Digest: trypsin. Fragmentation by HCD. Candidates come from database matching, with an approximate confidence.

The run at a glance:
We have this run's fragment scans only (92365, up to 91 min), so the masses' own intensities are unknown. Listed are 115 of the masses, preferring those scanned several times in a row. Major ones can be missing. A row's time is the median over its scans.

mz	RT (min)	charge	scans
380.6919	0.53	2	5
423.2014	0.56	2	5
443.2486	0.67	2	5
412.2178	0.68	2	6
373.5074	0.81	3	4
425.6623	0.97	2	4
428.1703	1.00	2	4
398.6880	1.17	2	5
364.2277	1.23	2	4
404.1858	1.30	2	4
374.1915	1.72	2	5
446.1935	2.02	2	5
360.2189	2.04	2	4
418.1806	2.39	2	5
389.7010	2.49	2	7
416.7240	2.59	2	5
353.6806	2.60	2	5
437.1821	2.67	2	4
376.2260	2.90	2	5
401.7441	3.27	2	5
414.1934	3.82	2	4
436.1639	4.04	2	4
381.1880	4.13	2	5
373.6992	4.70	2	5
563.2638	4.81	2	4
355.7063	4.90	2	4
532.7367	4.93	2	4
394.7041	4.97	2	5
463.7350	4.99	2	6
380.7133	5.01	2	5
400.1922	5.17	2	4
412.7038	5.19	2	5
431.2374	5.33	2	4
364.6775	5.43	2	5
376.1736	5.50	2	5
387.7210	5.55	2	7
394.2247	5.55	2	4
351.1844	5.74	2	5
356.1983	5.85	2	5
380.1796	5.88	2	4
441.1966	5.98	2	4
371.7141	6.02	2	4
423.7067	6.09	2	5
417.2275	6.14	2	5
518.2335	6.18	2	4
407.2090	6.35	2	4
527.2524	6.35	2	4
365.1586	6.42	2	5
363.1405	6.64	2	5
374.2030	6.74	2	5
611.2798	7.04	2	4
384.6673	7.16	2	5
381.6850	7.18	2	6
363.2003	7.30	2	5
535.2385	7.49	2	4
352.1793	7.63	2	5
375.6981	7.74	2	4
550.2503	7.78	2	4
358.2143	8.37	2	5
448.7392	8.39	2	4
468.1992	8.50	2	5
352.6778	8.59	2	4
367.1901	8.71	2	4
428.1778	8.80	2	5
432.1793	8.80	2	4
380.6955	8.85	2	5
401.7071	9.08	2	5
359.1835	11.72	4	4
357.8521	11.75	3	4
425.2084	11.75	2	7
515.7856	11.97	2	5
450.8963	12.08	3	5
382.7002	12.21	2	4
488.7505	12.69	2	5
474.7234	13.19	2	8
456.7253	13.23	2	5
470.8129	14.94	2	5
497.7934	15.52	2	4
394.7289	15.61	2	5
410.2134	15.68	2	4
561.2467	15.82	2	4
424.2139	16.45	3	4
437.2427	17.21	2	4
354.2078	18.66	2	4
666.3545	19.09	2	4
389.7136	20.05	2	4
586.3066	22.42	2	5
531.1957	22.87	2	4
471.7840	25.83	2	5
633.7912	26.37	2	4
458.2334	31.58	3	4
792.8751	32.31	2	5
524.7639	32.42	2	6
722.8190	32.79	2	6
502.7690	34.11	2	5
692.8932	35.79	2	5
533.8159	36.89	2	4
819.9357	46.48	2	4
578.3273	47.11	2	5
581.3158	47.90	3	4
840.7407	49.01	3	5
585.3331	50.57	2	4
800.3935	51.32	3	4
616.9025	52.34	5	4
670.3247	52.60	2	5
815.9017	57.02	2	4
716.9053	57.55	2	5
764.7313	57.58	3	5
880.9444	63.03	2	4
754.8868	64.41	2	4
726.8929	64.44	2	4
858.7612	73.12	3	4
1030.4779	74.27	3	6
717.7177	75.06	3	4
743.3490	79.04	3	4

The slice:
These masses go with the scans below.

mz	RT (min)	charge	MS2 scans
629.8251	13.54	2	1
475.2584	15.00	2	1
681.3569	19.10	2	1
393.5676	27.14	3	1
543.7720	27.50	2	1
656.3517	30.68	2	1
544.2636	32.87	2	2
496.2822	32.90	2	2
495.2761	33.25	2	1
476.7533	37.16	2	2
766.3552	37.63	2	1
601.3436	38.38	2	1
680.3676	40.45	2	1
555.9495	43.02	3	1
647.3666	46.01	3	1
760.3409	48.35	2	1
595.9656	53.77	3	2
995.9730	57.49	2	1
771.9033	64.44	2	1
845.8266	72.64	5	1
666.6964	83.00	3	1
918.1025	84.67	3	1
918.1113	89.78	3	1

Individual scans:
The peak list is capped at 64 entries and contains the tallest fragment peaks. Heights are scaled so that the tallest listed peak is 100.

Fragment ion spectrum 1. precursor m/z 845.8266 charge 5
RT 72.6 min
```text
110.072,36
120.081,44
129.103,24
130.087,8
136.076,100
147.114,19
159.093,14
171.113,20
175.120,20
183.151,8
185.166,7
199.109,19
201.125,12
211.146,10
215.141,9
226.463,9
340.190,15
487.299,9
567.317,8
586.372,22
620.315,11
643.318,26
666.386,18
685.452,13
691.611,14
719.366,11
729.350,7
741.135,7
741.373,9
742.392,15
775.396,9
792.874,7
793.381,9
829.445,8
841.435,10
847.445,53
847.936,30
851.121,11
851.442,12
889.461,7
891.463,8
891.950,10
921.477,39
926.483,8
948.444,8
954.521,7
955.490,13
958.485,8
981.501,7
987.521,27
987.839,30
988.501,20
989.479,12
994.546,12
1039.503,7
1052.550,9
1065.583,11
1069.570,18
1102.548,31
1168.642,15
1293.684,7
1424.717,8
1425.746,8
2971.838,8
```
Shortlist: {"LPELNVYGTDYPTPDGTAIRDYIHVMDLADGHVVALQR": "90%"}
Identified fragments:
- 110.072: imm(H)
- 136.076: imm(Y)
- 175.120: y1
- 183.151: a2
- 211.146: b2
- 340.190: b3
- 487.299: y4
- 567.317: b5
- 586.372: y5
- 666.386: b6
- 829.445: b7
- 921.477: y25+++
- 987.521: b9
- 994.546: y9
- 1065.583: y10
- 1102.548: b10
- 1293.684: y12

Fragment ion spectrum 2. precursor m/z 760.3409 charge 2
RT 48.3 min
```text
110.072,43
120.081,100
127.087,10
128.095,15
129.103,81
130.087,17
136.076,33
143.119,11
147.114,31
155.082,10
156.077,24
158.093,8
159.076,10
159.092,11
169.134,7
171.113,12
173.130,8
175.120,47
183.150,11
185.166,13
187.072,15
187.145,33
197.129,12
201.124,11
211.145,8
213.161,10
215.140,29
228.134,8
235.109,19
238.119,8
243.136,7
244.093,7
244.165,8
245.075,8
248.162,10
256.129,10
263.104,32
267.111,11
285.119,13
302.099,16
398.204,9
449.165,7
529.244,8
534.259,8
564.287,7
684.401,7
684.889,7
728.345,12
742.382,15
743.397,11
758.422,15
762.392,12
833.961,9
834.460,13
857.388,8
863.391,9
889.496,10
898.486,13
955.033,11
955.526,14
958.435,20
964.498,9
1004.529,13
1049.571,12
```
Shortlist: {"FDEGLTEAQMIEH": "99%"}
Identified fragments:
- 110.072: imm(H)
- 120.081: imm(F)
- 156.077: y1
- 235.109: a2
- 263.104: b2
- 267.111: y2-H2O
- 285.119: y2
- 302.099: int DEG
- 398.204: y3
- 449.165: b4
- 529.244: y4
- 728.345: y6
- 857.388: y7
- 863.391: b8
- 958.435: y8

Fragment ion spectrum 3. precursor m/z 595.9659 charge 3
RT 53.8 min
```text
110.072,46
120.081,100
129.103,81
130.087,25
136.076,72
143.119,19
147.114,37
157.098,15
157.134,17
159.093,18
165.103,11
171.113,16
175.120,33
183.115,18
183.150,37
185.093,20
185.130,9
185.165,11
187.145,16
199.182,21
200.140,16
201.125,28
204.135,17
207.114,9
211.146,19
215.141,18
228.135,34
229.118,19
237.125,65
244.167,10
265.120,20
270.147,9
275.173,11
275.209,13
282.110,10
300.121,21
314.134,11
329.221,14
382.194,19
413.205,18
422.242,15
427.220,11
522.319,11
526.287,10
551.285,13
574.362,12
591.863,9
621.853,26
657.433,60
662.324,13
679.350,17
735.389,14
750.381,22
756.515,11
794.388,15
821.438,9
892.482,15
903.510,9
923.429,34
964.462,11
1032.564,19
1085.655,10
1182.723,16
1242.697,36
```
Shortlist: {"MIHPTVDELAQEFAGK": "99%"}
Identified fragments:
- 110.072: imm(H)
- 120.081: imm(F)
- 129.103: y1-H2O
- 130.087: y1-NH3
- 147.114: y1
- 204.135: y2
- 275.173: y3
- 382.194: b3
- 413.205: int PTVD
- 422.242: y4
- 551.285: y5
- 662.324: y6-NH3
- 750.381: y7
- 794.388: b7
- 923.429: b8

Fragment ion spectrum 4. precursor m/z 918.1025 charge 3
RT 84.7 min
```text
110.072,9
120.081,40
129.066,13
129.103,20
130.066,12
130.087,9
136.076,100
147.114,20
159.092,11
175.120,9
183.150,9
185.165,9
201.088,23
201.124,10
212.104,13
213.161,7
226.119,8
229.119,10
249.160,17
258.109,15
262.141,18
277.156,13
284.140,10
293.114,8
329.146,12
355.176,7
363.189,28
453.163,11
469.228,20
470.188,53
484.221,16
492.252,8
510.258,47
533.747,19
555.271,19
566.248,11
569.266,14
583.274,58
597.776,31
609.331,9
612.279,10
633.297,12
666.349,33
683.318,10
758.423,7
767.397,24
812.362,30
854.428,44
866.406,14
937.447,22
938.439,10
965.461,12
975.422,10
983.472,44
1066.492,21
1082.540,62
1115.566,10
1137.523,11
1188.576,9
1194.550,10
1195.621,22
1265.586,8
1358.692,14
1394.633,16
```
Shortlist: {"NPEEIPWAEAGAEYIVESTGVFTDK": "98%"}
Identified fragments:
- 120.081: imm(F)
- 129.066: int AG
- 129.103: y1-H2O
- 130.087: y1-NH3
- 136.076: imm(Y)
- 147.114: y1
- 159.092: imm(W)
- 185.165: int IV-CO
- 201.088: int AE
- 201.124: int VE-CO
- 212.104: b2
- 213.161: int IV
- 229.119: int VE
- 249.160: int YI-CO
- 258.109: int EAG
- 262.141: y2
- 277.156: int YI
- 284.140: int PW
- 293.114: int EY
- 329.146: int AEAG
- 355.176: int PWA
- 363.189: y3
- 453.163: b4-NH3
- 469.228: int PEEI
- 470.188: b4
- 484.221: int PWAE
- 492.252: y4-H2O
- 510.258: y4
- 566.248: b5-NH3
- 583.274: b5
- 609.331: y5
- 612.279: int PWAEAG
- 666.349: y6
- 767.397: y7
- 854.428: y8
- 866.406: b7
- 937.447: b8
- 965.461: y9-H2O
- 983.472: y9
- 1066.492: b9
- 1082.540: y10
- 1137.523: b10
- 1194.550: b11
- 1195.621: y11
- 1265.586: b12
- 1358.692: y12
- 1394.633: b13

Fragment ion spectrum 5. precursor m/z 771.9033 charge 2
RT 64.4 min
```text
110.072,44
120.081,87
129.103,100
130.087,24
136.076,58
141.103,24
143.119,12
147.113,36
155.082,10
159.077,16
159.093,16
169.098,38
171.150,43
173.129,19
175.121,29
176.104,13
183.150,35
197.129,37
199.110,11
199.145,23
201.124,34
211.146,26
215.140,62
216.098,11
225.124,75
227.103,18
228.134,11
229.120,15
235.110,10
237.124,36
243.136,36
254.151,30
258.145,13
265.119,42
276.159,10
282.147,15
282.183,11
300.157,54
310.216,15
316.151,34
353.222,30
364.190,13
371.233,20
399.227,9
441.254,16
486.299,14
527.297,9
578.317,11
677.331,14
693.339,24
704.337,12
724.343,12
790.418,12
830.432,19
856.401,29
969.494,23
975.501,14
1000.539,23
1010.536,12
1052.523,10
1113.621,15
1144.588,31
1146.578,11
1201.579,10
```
Shortlist: none found

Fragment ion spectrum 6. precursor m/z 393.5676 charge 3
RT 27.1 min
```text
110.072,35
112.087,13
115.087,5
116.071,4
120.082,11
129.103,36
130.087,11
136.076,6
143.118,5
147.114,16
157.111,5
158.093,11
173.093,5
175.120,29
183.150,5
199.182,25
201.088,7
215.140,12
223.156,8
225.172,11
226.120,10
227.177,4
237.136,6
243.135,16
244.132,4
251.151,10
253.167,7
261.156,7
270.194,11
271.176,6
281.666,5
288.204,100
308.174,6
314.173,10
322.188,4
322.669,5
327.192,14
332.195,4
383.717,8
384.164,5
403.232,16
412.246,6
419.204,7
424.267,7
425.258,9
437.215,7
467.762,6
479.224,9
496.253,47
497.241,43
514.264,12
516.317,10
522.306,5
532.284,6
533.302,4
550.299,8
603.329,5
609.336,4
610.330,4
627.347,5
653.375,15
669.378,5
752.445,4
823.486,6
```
Shortlist: {"ILEAVHIAANK": "99%"}
Identified fragments:
- 110.072: imm(H)
- 129.103: y1-H2O
- 130.087: y1-NH3
- 147.114: y1
- 199.182: a2
- 227.177: b2
- 244.132: y2-NH3
- 261.156: y2
- 308.174: int AVH
- 314.173: int LEA
- 322.188: int HIA
- 327.192: y6++
- 332.195: y3
- 403.232: y4
- 412.246: y8++
- 437.215: int EAVH
- 467.762: y9-H2O++
- 516.317: y5
- 653.375: y6
- 752.445: y7
- 823.486: y8

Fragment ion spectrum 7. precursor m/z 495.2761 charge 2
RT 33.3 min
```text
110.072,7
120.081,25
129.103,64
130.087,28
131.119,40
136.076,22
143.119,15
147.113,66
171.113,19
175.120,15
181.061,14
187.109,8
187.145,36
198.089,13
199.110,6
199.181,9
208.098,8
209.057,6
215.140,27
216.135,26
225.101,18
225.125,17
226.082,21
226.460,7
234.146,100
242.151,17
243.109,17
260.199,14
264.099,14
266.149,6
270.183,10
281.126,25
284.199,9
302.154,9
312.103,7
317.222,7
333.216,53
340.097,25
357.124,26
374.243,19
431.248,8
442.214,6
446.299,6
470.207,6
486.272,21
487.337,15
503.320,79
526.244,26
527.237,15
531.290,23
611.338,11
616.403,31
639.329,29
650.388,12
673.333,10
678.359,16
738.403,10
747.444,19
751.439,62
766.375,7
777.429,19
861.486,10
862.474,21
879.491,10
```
Shortlist: {"QNMLGIVSK": "99%"}
Identified fragments:
- 129.103: y1-H2O
- 130.087: y1-NH3
- 143.119: int LG-CO
- 147.113: y1
- 171.113: int LG
- 187.109: int VS
- 215.140: y4-NH3++
- 216.135: y2-H2O
- 225.101: b2-H2O
- 226.082: b2-NH3
- 234.146: y2
- 243.109: b2
- 270.183: int GIV
- 284.199: int LGI
- 302.154: int MLG
- 333.216: y3
- 357.124: b3-NH3
- 431.248: y8++
- 446.299: y4
- 470.207: b4-NH3
- 486.272: parent-H2O++
- 503.320: y5
- 526.244: b5-H2O
- 616.403: y6
- 639.329: b6-H2O
- 738.403: b7-H2O
- 747.444: y7
- 861.486: y8

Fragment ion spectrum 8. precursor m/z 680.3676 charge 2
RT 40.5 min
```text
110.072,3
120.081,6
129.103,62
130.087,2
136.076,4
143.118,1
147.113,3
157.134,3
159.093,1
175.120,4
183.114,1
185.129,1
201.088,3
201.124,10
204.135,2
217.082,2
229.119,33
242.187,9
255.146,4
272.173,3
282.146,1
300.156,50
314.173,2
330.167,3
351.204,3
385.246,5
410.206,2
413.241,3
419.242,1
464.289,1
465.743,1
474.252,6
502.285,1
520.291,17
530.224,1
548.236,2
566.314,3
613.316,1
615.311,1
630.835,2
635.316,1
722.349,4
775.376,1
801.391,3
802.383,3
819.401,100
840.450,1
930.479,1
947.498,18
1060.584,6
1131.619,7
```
Shortlist: {"VEALKPSDTFPR": "99%"}
Identified fragments:
- 120.081: imm(F)
- 157.134: int AL-CO
- 175.120: y1
- 185.129: int AL
- 201.088: int EA
- 201.124: a2
- 217.082: int DT
- 229.119: b2
- 242.187: int LK
- 255.146: y2-NH3
- 272.173: y2
- 282.146: b3-H2O
- 300.156: b3
- 314.173: int EAL
- 385.246: a4
- 410.206: y7++
- 413.241: b4
- 419.242: y3
- 465.743: y8-NH3++
- 474.252: y8++
- 520.291: y4
- 548.236: int PSDTF
- 566.314: y10++
- 630.835: y11++
- 635.316: y5
- 722.349: y6
- 801.391: y7-H2O
- 802.383: y7-NH3
- 819.401: y7
- 840.450: b8
- 930.479: y8-NH3
- 947.498: y8
- 1060.584: y9
- 1131.619: y10

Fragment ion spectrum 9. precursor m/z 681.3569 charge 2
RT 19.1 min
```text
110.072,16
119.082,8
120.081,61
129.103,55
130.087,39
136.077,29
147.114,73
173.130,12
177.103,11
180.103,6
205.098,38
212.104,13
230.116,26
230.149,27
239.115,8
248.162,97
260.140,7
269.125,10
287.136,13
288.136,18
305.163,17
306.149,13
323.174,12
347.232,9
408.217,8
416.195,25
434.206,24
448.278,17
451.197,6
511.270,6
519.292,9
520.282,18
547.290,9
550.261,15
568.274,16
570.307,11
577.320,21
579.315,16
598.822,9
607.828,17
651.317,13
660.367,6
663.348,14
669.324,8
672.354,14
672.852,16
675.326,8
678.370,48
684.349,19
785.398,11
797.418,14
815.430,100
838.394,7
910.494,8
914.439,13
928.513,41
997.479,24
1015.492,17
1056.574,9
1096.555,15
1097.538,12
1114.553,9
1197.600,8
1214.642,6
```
Shortlist: {"FGTQIHTETVTK": "99%"}
Identified fragments:
- 110.072: imm(H)
- 120.081: imm(F)
- 129.103: y1-H2O
- 130.087: y1-NH3
- 147.114: y1
- 177.103: a2
- 205.098: b2
- 212.104: int TQ-H2O
- 230.116: int TQ
- 230.149: y2-H2O
- 239.115: int HT
- 248.162: y2
- 269.125: int GTQ-H2O
- 287.136: int GTQ
- 288.136: b3-H2O
- 306.149: b3
- 347.232: y3
- 408.217: y7++
- 416.195: b4-H2O
- 434.206: b4
- 448.278: y4
- 519.292: a5
- 520.282: y9-NH3++
- 547.290: b5
- 570.307: y10-H2O++
- 577.320: y5
- 579.315: y10++
- 598.822: y11-H2O++
- 607.828: y11++
- 672.354: parent-H2O++
- 672.852: parent-NH3++
- 678.370: y6
- 684.349: b6
- 785.398: b7
- 797.418: y7-H2O
- 815.430: y7
- 914.439: b8
- 928.513: y8
- 997.479: b9-H2O
- 1015.492: b9
- 1056.574: y9
- 1096.555: b10-H2O
- 1097.538: b10-NH3
- 1114.553: b10
- 1197.600: b11-H2O
- 1214.642: y11

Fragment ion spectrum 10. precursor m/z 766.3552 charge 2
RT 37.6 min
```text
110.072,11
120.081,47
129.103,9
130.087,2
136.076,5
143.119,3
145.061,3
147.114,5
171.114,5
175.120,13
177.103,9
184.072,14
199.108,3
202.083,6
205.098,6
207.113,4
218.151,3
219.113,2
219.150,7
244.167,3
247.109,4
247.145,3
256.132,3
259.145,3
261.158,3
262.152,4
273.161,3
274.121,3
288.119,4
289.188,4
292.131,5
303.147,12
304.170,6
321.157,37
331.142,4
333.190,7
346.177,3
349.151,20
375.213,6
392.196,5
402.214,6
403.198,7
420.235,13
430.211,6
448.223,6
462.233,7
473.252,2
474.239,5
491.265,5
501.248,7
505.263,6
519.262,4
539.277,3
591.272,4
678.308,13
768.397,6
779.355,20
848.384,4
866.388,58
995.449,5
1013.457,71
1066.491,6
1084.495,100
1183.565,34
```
Shortlist: {"GSGFVAFSTSEEASR": "99%"}
Identified fragments:
- 120.081: imm(F)
- 143.119: int VA-CO
- 145.061: b2
- 171.114: int VA
- 175.120: y1
- 177.103: int GF-CO
- 184.072: b3-H2O
- 202.083: b3
- 205.098: int GF
- 219.113: int AF
- 219.150: int FV-CO
- 247.145: int FV
- 262.152: y2
- 274.121: int SGF-H2O
- 288.119: int EAS
- 292.131: int SGF
- 321.157: a4
- 331.142: b4-H2O
- 333.190: y3
- 349.151: b4
- 430.211: b5-H2O
- 448.223: b5
- 462.233: y4
- 491.265: a6
- 501.248: b6-H2O
- 519.262: b6
- 591.272: y5
- 678.308: y6
- 779.355: y7
- 848.384: y8-H2O
- 866.388: y8
- 995.449: y9-H2O
- 1013.457: y9
- 1066.491: y10-H2O
- 1084.495: y10
- 1183.565: y11

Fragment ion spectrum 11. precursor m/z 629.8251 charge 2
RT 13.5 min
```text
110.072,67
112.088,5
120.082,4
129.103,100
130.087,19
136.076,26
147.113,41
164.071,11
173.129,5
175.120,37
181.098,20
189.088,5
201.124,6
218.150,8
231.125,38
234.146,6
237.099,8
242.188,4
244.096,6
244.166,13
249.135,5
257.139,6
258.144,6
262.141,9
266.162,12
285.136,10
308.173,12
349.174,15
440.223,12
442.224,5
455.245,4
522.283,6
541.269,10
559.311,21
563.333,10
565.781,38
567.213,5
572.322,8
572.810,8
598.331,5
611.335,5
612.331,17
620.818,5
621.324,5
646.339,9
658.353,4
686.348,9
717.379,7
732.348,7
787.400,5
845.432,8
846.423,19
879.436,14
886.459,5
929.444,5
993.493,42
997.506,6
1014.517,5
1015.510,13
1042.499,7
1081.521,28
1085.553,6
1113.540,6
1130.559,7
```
Shortlist: {"KHFEASPLSDK": "99%"}
Identified fragments:
- 110.072: imm(H)
- 120.082: imm(F)
- 129.103: y1-H2O
- 130.087: y1-NH3
- 147.113: y1
- 249.135: b2-NH3
- 262.141: y2
- 266.162: b2
- 349.174: y3
- 559.311: y5
- 565.781: y10++
- 620.818: parent-H2O++
- 621.324: parent-H2O++ iso1
- 646.339: y6
- 717.379: y7
- 846.423: y8
- 993.493: y9
- 997.506: b9
- 1130.559: y10

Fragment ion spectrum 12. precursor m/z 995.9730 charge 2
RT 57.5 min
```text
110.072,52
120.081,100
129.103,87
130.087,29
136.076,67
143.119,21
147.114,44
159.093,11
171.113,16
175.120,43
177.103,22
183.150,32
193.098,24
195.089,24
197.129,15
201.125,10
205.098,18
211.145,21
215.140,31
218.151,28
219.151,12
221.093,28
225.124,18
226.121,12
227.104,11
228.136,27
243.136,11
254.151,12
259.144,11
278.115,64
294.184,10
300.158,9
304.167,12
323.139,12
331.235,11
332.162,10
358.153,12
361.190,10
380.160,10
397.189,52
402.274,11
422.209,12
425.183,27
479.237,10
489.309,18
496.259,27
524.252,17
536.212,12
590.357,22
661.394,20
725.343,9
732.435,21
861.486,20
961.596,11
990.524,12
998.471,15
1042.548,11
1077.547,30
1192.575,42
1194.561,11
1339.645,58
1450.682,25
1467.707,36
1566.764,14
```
Shortlist: {"GYGFVQFDSEEAATSAIAK": "99%"}
Identified fragments:
- 120.081: imm(F)
- 129.103: y1-H2O
- 130.087: y1-NH3
- 136.076: imm(Y)
- 147.114: y1
- 177.103: int GF-CO
- 193.098: a2
- 201.125: y2-NH3
- 205.098: int GF
- 218.151: y2
- 221.093: b2
- 228.136: int VQ
- 278.115: b3
- 304.167: int GFV
- 331.235: y3
- 397.189: a4
- 402.274: y4
- 425.183: b4
- 489.309: y5
- 496.259: a5
- 524.252: b5
- 590.357: y6
- 661.394: y7
- 725.343: y14-H2O++
- 732.435: y8
- 990.524: y10
- 1077.547: y11
- 1192.575: y12
- 1339.645: y13
- 1450.682: y14-NH3
- 1467.707: y14
- 1566.764: y15

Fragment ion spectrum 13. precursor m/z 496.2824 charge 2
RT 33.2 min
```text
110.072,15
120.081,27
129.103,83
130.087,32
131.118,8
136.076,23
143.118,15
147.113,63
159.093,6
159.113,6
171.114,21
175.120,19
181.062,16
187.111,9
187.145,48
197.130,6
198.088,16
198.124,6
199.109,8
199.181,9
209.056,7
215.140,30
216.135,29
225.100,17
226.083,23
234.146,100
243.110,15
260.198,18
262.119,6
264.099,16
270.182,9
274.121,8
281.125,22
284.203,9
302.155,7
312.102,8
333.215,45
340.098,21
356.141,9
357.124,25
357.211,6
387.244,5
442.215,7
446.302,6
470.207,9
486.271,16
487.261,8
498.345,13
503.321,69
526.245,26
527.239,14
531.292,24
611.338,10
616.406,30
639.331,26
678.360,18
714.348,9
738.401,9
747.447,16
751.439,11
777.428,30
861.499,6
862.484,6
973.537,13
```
Shortlist: {"QNMLGIVSK picked at isotope +2": "90%"}
Identified fragments:
- 129.103: y1-H2O
- 130.087: y1-NH3
- 143.118: int LG-CO
- 147.113: y1
- 171.114: int LG
- 215.140: y4-NH3++
- 216.135: y2-H2O
- 225.100: b2-H2O
- 226.083: b2-NH3
- 234.146: y2
- 243.110: b2
- 270.182: int GIV
- 302.155: int MLG
- 333.215: y3
- 356.141: b3-H2O
- 357.124: b3-NH3
- 446.302: y4
- 470.207: b4-NH3
- 486.271: parent-H2O++
- 503.321: y5
- 526.245: b5-H2O
- 616.406: y6
- 639.331: b6-H2O
- 738.401: b7-H2O
- 747.447: y7

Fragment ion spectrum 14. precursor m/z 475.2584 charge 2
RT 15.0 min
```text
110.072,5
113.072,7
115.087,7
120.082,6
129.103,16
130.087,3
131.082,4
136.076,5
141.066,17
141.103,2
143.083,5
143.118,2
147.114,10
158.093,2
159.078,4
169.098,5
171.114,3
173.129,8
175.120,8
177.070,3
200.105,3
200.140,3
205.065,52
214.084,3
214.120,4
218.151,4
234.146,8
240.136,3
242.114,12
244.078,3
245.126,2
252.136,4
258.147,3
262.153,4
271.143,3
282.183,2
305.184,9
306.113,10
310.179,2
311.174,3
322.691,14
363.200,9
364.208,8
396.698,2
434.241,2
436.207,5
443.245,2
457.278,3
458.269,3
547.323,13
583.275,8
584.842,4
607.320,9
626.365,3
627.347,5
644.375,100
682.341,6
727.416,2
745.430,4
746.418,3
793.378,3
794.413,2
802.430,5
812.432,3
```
Shortlist: {"KVDPFTSR": "90%"}
Identified fragments:
- 120.082: imm(F)
- 158.093: y1-NH3
- 175.120: y1
- 245.126: y2-NH3
- 262.153: y2
- 363.200: y3
- 607.320: y5

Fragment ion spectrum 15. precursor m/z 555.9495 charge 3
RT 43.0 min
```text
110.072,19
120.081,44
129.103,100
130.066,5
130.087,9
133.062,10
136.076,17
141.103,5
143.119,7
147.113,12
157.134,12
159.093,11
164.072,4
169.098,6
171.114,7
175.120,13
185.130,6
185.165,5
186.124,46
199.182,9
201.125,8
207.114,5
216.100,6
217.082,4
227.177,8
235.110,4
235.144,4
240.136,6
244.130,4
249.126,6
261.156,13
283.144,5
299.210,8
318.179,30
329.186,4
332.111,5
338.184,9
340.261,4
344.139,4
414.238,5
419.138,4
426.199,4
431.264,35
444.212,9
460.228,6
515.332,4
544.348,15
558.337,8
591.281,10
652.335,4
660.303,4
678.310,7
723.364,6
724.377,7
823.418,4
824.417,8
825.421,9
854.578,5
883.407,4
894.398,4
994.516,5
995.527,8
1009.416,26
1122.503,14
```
Shortlist: {"KEADFSTDDLILGKN": "99%"}
Identified fragments:
- 120.081: imm(F)
- 133.062: y1
- 240.136: b2-H2O
- 244.130: y2-NH3
- 261.156: y2
- 299.210: int LGK
- 318.179: y3
- 329.186: b3
- 332.111: int TDD
- 340.261: int LIL
- 414.238: y4-NH3
- 426.199: b4-H2O
- 431.264: y4
- 444.212: b4
- 544.348: y5
- 591.281: b5
- 660.303: b6-H2O
- 678.310: b6
- 1009.416: b9
- 1122.503: b10

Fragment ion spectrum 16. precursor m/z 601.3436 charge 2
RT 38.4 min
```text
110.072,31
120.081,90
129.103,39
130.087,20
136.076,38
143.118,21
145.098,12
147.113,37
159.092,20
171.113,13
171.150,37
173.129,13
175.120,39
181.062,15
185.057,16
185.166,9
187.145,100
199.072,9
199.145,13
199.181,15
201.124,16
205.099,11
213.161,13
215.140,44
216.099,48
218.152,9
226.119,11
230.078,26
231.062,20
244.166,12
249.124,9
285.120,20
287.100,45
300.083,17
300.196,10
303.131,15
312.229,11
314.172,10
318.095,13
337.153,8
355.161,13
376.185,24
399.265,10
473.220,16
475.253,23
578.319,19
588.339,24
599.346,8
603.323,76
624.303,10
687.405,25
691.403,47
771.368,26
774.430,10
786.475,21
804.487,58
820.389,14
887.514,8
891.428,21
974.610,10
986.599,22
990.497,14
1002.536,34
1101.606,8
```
Shortlist: {"SQSLVVLVNDK": "99%"}
Identified fragments:
- 129.103: y1-H2O
- 130.087: y1-NH3
- 147.113: y1
- 199.072: b2-NH3
- 216.099: b2
- 285.120: b3-H2O
- 303.131: b3
- 376.185: y3
- 475.253: y4
- 588.339: y5
- 687.405: y6
- 786.475: y7
- 986.599: y9

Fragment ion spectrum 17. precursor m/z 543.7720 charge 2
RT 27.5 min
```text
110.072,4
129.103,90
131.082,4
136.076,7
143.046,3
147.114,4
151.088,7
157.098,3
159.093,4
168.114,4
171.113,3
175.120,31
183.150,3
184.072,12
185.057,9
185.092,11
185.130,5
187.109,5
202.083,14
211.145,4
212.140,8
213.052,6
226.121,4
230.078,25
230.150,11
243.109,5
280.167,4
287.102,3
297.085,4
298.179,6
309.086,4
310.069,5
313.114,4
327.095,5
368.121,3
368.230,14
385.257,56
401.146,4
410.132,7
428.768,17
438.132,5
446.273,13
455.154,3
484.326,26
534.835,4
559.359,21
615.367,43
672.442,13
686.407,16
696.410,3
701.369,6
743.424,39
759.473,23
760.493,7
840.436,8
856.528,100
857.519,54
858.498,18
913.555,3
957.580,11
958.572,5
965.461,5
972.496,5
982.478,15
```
Shortlist: {"NDNGAMVPIR": "50%", "NDNGAMVPLR": "50%"}
Leucine and isoleucine cannot be told apart here.
Identified fragments (best match):
- 175.120: y1
- 202.083: a2
- 213.052: b2-NH3
- 230.078: b2
- 243.109: int NGA
- 287.102: int DNG
- 327.095: b3-NH3
- 368.230: y3-NH3
- 385.257: y3
- 401.146: b4
- 455.154: b5-NH3
- 484.326: y4
- 615.367: y5
- 686.407: y6
- 743.424: y7
- 840.436: y8-NH3
- 972.496: y9
Another precursor seems to contribute: KTPSILALSR, 2+, precursor 543.34. Ions: b2 230.150, y4 446.273, y5 559.359, y6 672.442, y7 759.473, y8 856.528, y9 957.580

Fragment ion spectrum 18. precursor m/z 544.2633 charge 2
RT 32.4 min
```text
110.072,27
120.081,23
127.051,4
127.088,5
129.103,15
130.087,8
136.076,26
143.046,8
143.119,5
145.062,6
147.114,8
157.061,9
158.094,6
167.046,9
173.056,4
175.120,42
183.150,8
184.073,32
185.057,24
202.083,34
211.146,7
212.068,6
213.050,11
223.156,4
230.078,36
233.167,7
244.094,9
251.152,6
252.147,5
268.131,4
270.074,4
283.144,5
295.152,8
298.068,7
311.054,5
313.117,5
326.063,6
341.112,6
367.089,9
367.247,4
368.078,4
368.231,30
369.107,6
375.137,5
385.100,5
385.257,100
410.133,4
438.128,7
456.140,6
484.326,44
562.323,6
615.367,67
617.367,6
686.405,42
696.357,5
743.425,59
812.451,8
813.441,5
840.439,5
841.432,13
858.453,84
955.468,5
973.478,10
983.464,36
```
Shortlist: {"NDN[Deamidated]GAMVPIR": "50%", "NDN[Deamidated]GAMVPLR": "50%"}
Leucine and isoleucine cannot be told apart here.
Identified fragments (best match):
- 145.062: int N[Deamidated]G-CO
- 158.094: y1-NH3
- 173.056: int N[Deamidated]G
- 175.120: y1
- 183.150: int PI-CO
- 202.083: a2
- 211.146: int PI
- 212.068: b2-H2O
- 213.050: b2-NH3
- 230.078: b2
- 244.094: int N[Deamidated]GA
- 367.247: y3-H2O
- 368.231: y3-NH3
- 375.137: int N[Deamidated]GAM
- 385.100: b4-NH3
- 385.257: y3
- 456.140: b5-NH3
- 484.326: y4
- 615.367: y5
- 686.405: y6
- 743.425: y7
- 841.432: y8-NH3
- 858.453: y8
- 955.468: y9-H2O
- 973.478: y9

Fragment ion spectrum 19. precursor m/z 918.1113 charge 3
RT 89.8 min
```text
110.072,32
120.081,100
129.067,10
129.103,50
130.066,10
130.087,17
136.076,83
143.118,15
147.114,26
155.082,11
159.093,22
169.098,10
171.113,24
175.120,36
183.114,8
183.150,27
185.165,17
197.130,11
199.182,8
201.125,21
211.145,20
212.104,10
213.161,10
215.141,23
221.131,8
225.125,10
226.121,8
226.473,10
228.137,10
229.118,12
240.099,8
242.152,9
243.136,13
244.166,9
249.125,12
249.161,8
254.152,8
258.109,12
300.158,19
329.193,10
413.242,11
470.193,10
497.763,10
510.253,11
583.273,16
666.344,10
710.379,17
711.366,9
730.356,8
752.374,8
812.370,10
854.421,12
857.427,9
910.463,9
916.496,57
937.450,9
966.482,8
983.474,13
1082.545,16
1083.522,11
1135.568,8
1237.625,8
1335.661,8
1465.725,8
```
Same precursor as scan 4, but 5 min later. Recurring here: that scan's b5, b8, y1, y4, y6, y8, y9 and y10.
Shortlist: {"NPEEIPWAEAGAEYIVESTGVFTDK": "90%"}
Identified fragments:
- 120.081: imm(F)
- 129.103: y1-H2O
- 130.087: y1-NH3
- 136.076: imm(Y)
- 147.114: y1
- 159.093: imm(W)
- 212.104: b2
- 240.099: int EAG-H2O
- 258.109: int EAG
- 470.193: b4
- 510.253: y4
- 583.273: b5
- 666.344: y6
- 854.421: y8
- 937.450: b8
- 983.474: y9
- 1082.545: y10

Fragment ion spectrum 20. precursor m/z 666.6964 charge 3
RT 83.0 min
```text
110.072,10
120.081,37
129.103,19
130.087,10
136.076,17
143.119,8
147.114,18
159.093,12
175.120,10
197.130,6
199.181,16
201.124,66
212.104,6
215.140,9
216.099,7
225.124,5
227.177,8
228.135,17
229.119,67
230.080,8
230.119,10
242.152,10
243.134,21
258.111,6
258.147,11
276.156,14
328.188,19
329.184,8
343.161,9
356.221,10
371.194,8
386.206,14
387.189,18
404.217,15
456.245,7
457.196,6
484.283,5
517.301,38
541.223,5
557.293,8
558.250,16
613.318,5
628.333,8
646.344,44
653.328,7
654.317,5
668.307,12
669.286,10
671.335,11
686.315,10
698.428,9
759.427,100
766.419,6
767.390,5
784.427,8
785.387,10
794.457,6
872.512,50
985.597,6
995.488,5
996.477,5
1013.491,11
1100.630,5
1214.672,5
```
Shortlist: {"DLVQTGGLNDLILELQEK": "99%"}
Identified fragments:
- 129.103: y1-H2O
- 130.087: y1-NH3
- 147.114: y1
- 199.181: int LI-CO
- 201.124: a2
- 215.140: int LE-CO
- 216.099: int TGG
- 225.124: int LE-H2O
- 227.177: int LI
- 228.135: int VQ
- 229.119: b2
- 230.080: int ND
- 242.152: int LQ
- 243.134: int LE
- 258.111: int QE
- 258.147: y2-H2O
- 276.156: y2
- 328.188: b3
- 329.184: int VQT
- 343.161: int LND
- 356.221: int ILE
- 371.194: int ELQ
- 386.206: y3-H2O
- 387.189: y3-NH3
- 404.217: y3
- 456.245: b4
- 517.301: y4
- 557.293: b5
- 628.333: y5-H2O
- 646.344: y5
- 653.328: b7-H2O
- 654.317: b7-NH3
- 671.335: b7
- 759.427: y6
- 766.419: b8-H2O
- 767.390: b8-NH3
- 784.427: b8
- 872.512: y7
- 985.597: y8
- 995.488: b10-H2O
- 996.477: b10-NH3
- 1013.491: b10
- 1100.630: y9
- 1214.672: y10

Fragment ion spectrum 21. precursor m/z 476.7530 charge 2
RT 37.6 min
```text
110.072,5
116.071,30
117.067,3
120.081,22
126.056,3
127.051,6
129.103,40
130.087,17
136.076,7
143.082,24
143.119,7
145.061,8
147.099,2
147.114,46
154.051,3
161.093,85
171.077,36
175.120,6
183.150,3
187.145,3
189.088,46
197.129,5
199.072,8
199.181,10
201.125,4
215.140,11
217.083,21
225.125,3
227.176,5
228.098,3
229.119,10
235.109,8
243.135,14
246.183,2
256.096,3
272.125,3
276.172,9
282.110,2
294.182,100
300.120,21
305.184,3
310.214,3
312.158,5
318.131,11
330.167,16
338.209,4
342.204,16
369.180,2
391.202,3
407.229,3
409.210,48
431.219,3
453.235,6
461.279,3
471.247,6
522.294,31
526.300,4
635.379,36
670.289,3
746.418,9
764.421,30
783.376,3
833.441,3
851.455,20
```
Shortlist: {"TSELIDFK": "99%"}
Identified fragments:
- 120.081: imm(F)
- 129.103: y1-H2O
- 130.087: y1-NH3
- 147.114: y1
- 161.093: a2
- 171.077: b2-H2O
- 189.088: b2
- 199.072: int SE-H2O
- 199.181: int LI-CO
- 201.125: int ID-CO
- 215.140: int EL-CO
- 217.083: int SE
- 225.125: int EL-H2O
- 227.176: int LI
- 229.119: int ID
- 243.135: int EL
- 276.172: y2-H2O
- 294.182: y2
- 300.120: b3-H2O
- 312.158: int SEL-H2O
- 318.131: b3
- 330.167: int SEL
- 342.204: int LID
- 391.202: y3-H2O
- 409.210: y3
- 431.219: b4
- 471.247: int ELID
- 522.294: y4
- 635.379: y5
- 746.418: y6-H2O
- 764.421: y6
- 833.441: y7-H2O
- 851.455: y7

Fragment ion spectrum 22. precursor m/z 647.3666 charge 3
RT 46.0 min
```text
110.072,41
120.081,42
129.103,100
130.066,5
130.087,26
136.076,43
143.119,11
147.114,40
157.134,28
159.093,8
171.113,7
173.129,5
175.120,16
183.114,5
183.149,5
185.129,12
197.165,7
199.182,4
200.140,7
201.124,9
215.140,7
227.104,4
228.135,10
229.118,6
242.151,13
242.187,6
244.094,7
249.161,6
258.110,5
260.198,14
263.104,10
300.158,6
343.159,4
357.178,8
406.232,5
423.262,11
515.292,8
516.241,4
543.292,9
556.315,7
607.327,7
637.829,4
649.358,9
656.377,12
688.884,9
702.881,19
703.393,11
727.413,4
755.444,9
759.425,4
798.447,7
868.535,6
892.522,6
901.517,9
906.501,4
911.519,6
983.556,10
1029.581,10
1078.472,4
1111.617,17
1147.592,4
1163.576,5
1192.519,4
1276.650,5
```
Shortlist: {"KLEGAVEAIHENLIYLK": "99%"}
Identified fragments:
- 110.072: imm(H)
- 129.103: y1-H2O
- 130.087: y1-NH3
- 136.076: imm(Y)
- 147.114: y1
- 228.135: int GAV
- 242.187: b2
- 258.110: int EGA
- 260.198: y2
- 300.158: int LEG
- 357.178: int ENL
- 406.232: y3-NH3
- 423.262: y3
- 515.292: y8++
- 637.829: b12-NH3++
- 702.881: b13++
- 759.425: b14++
- 798.447: b8
- 892.522: y7
- 906.501: y16++
- 911.519: b9
- 1029.581: y8

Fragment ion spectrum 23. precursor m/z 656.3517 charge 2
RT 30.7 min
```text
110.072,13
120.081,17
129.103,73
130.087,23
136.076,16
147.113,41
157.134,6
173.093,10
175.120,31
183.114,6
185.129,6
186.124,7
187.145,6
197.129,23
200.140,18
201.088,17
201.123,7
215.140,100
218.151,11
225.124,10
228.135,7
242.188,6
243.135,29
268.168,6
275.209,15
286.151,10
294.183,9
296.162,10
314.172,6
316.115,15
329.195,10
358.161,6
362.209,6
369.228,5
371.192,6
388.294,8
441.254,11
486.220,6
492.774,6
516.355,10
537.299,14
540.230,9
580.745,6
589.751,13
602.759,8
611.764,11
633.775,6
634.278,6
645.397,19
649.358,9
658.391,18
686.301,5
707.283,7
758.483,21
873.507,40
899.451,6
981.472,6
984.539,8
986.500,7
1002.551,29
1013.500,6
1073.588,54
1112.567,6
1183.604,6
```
Shortlist: {"KAVNFYEELAK": "99%"}
Identified fragments:
- 120.081: imm(F)
- 129.103: y1-H2O
- 130.087: y1-NH3
- 136.076: imm(Y)
- 147.113: y1
- 183.114: b2-NH3
- 200.140: b2
- 201.123: y2-NH3
- 218.151: y2
- 899.451: y7
- 981.472: b8
- 1013.500: y8
- 1112.567: y9
- 1183.604: y10

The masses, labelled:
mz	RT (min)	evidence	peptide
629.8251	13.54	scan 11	KHFEASPLSDK
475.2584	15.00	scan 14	KVDPFTSR
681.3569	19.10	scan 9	FGTQIHTETVTK
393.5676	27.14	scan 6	ILEAVHIAANK
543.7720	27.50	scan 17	NDNGAMVPIR (I or L uncertain)
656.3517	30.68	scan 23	KAVNFYEELAK
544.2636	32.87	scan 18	NDN[Deamidated]GAMVPIR (I or L uncertain)
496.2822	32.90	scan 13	QNMLGIVSK picked at isotope +2
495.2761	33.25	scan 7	QNMLGIVSK
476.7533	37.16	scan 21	TSELIDFK
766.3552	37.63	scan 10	GSGFVAFSTSEEASR
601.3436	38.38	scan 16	SQSLVVLVNDK
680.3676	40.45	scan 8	VEALKPSDTFPR
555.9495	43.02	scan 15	KEADFSTDDLILGKN
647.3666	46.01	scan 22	KLEGAVEAIHENLIYLK
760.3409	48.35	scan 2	FDEGLTEAQMIEH
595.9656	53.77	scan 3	MIHPTVDELAQEFAGK
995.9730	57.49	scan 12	GYGFVQFDSEEAATSAIAK
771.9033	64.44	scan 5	unlabelled
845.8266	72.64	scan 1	LPELNVYGTDYPTPDGTAIRDYIHVMDLADGHVVALQR
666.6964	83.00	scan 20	DLVQTGGLNDLILELQEK
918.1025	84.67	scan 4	NPEEIPWAEAGAEYIVESTGVFTDK
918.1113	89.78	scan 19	NPEEIPWAEAGAEYIVESTGVFTDK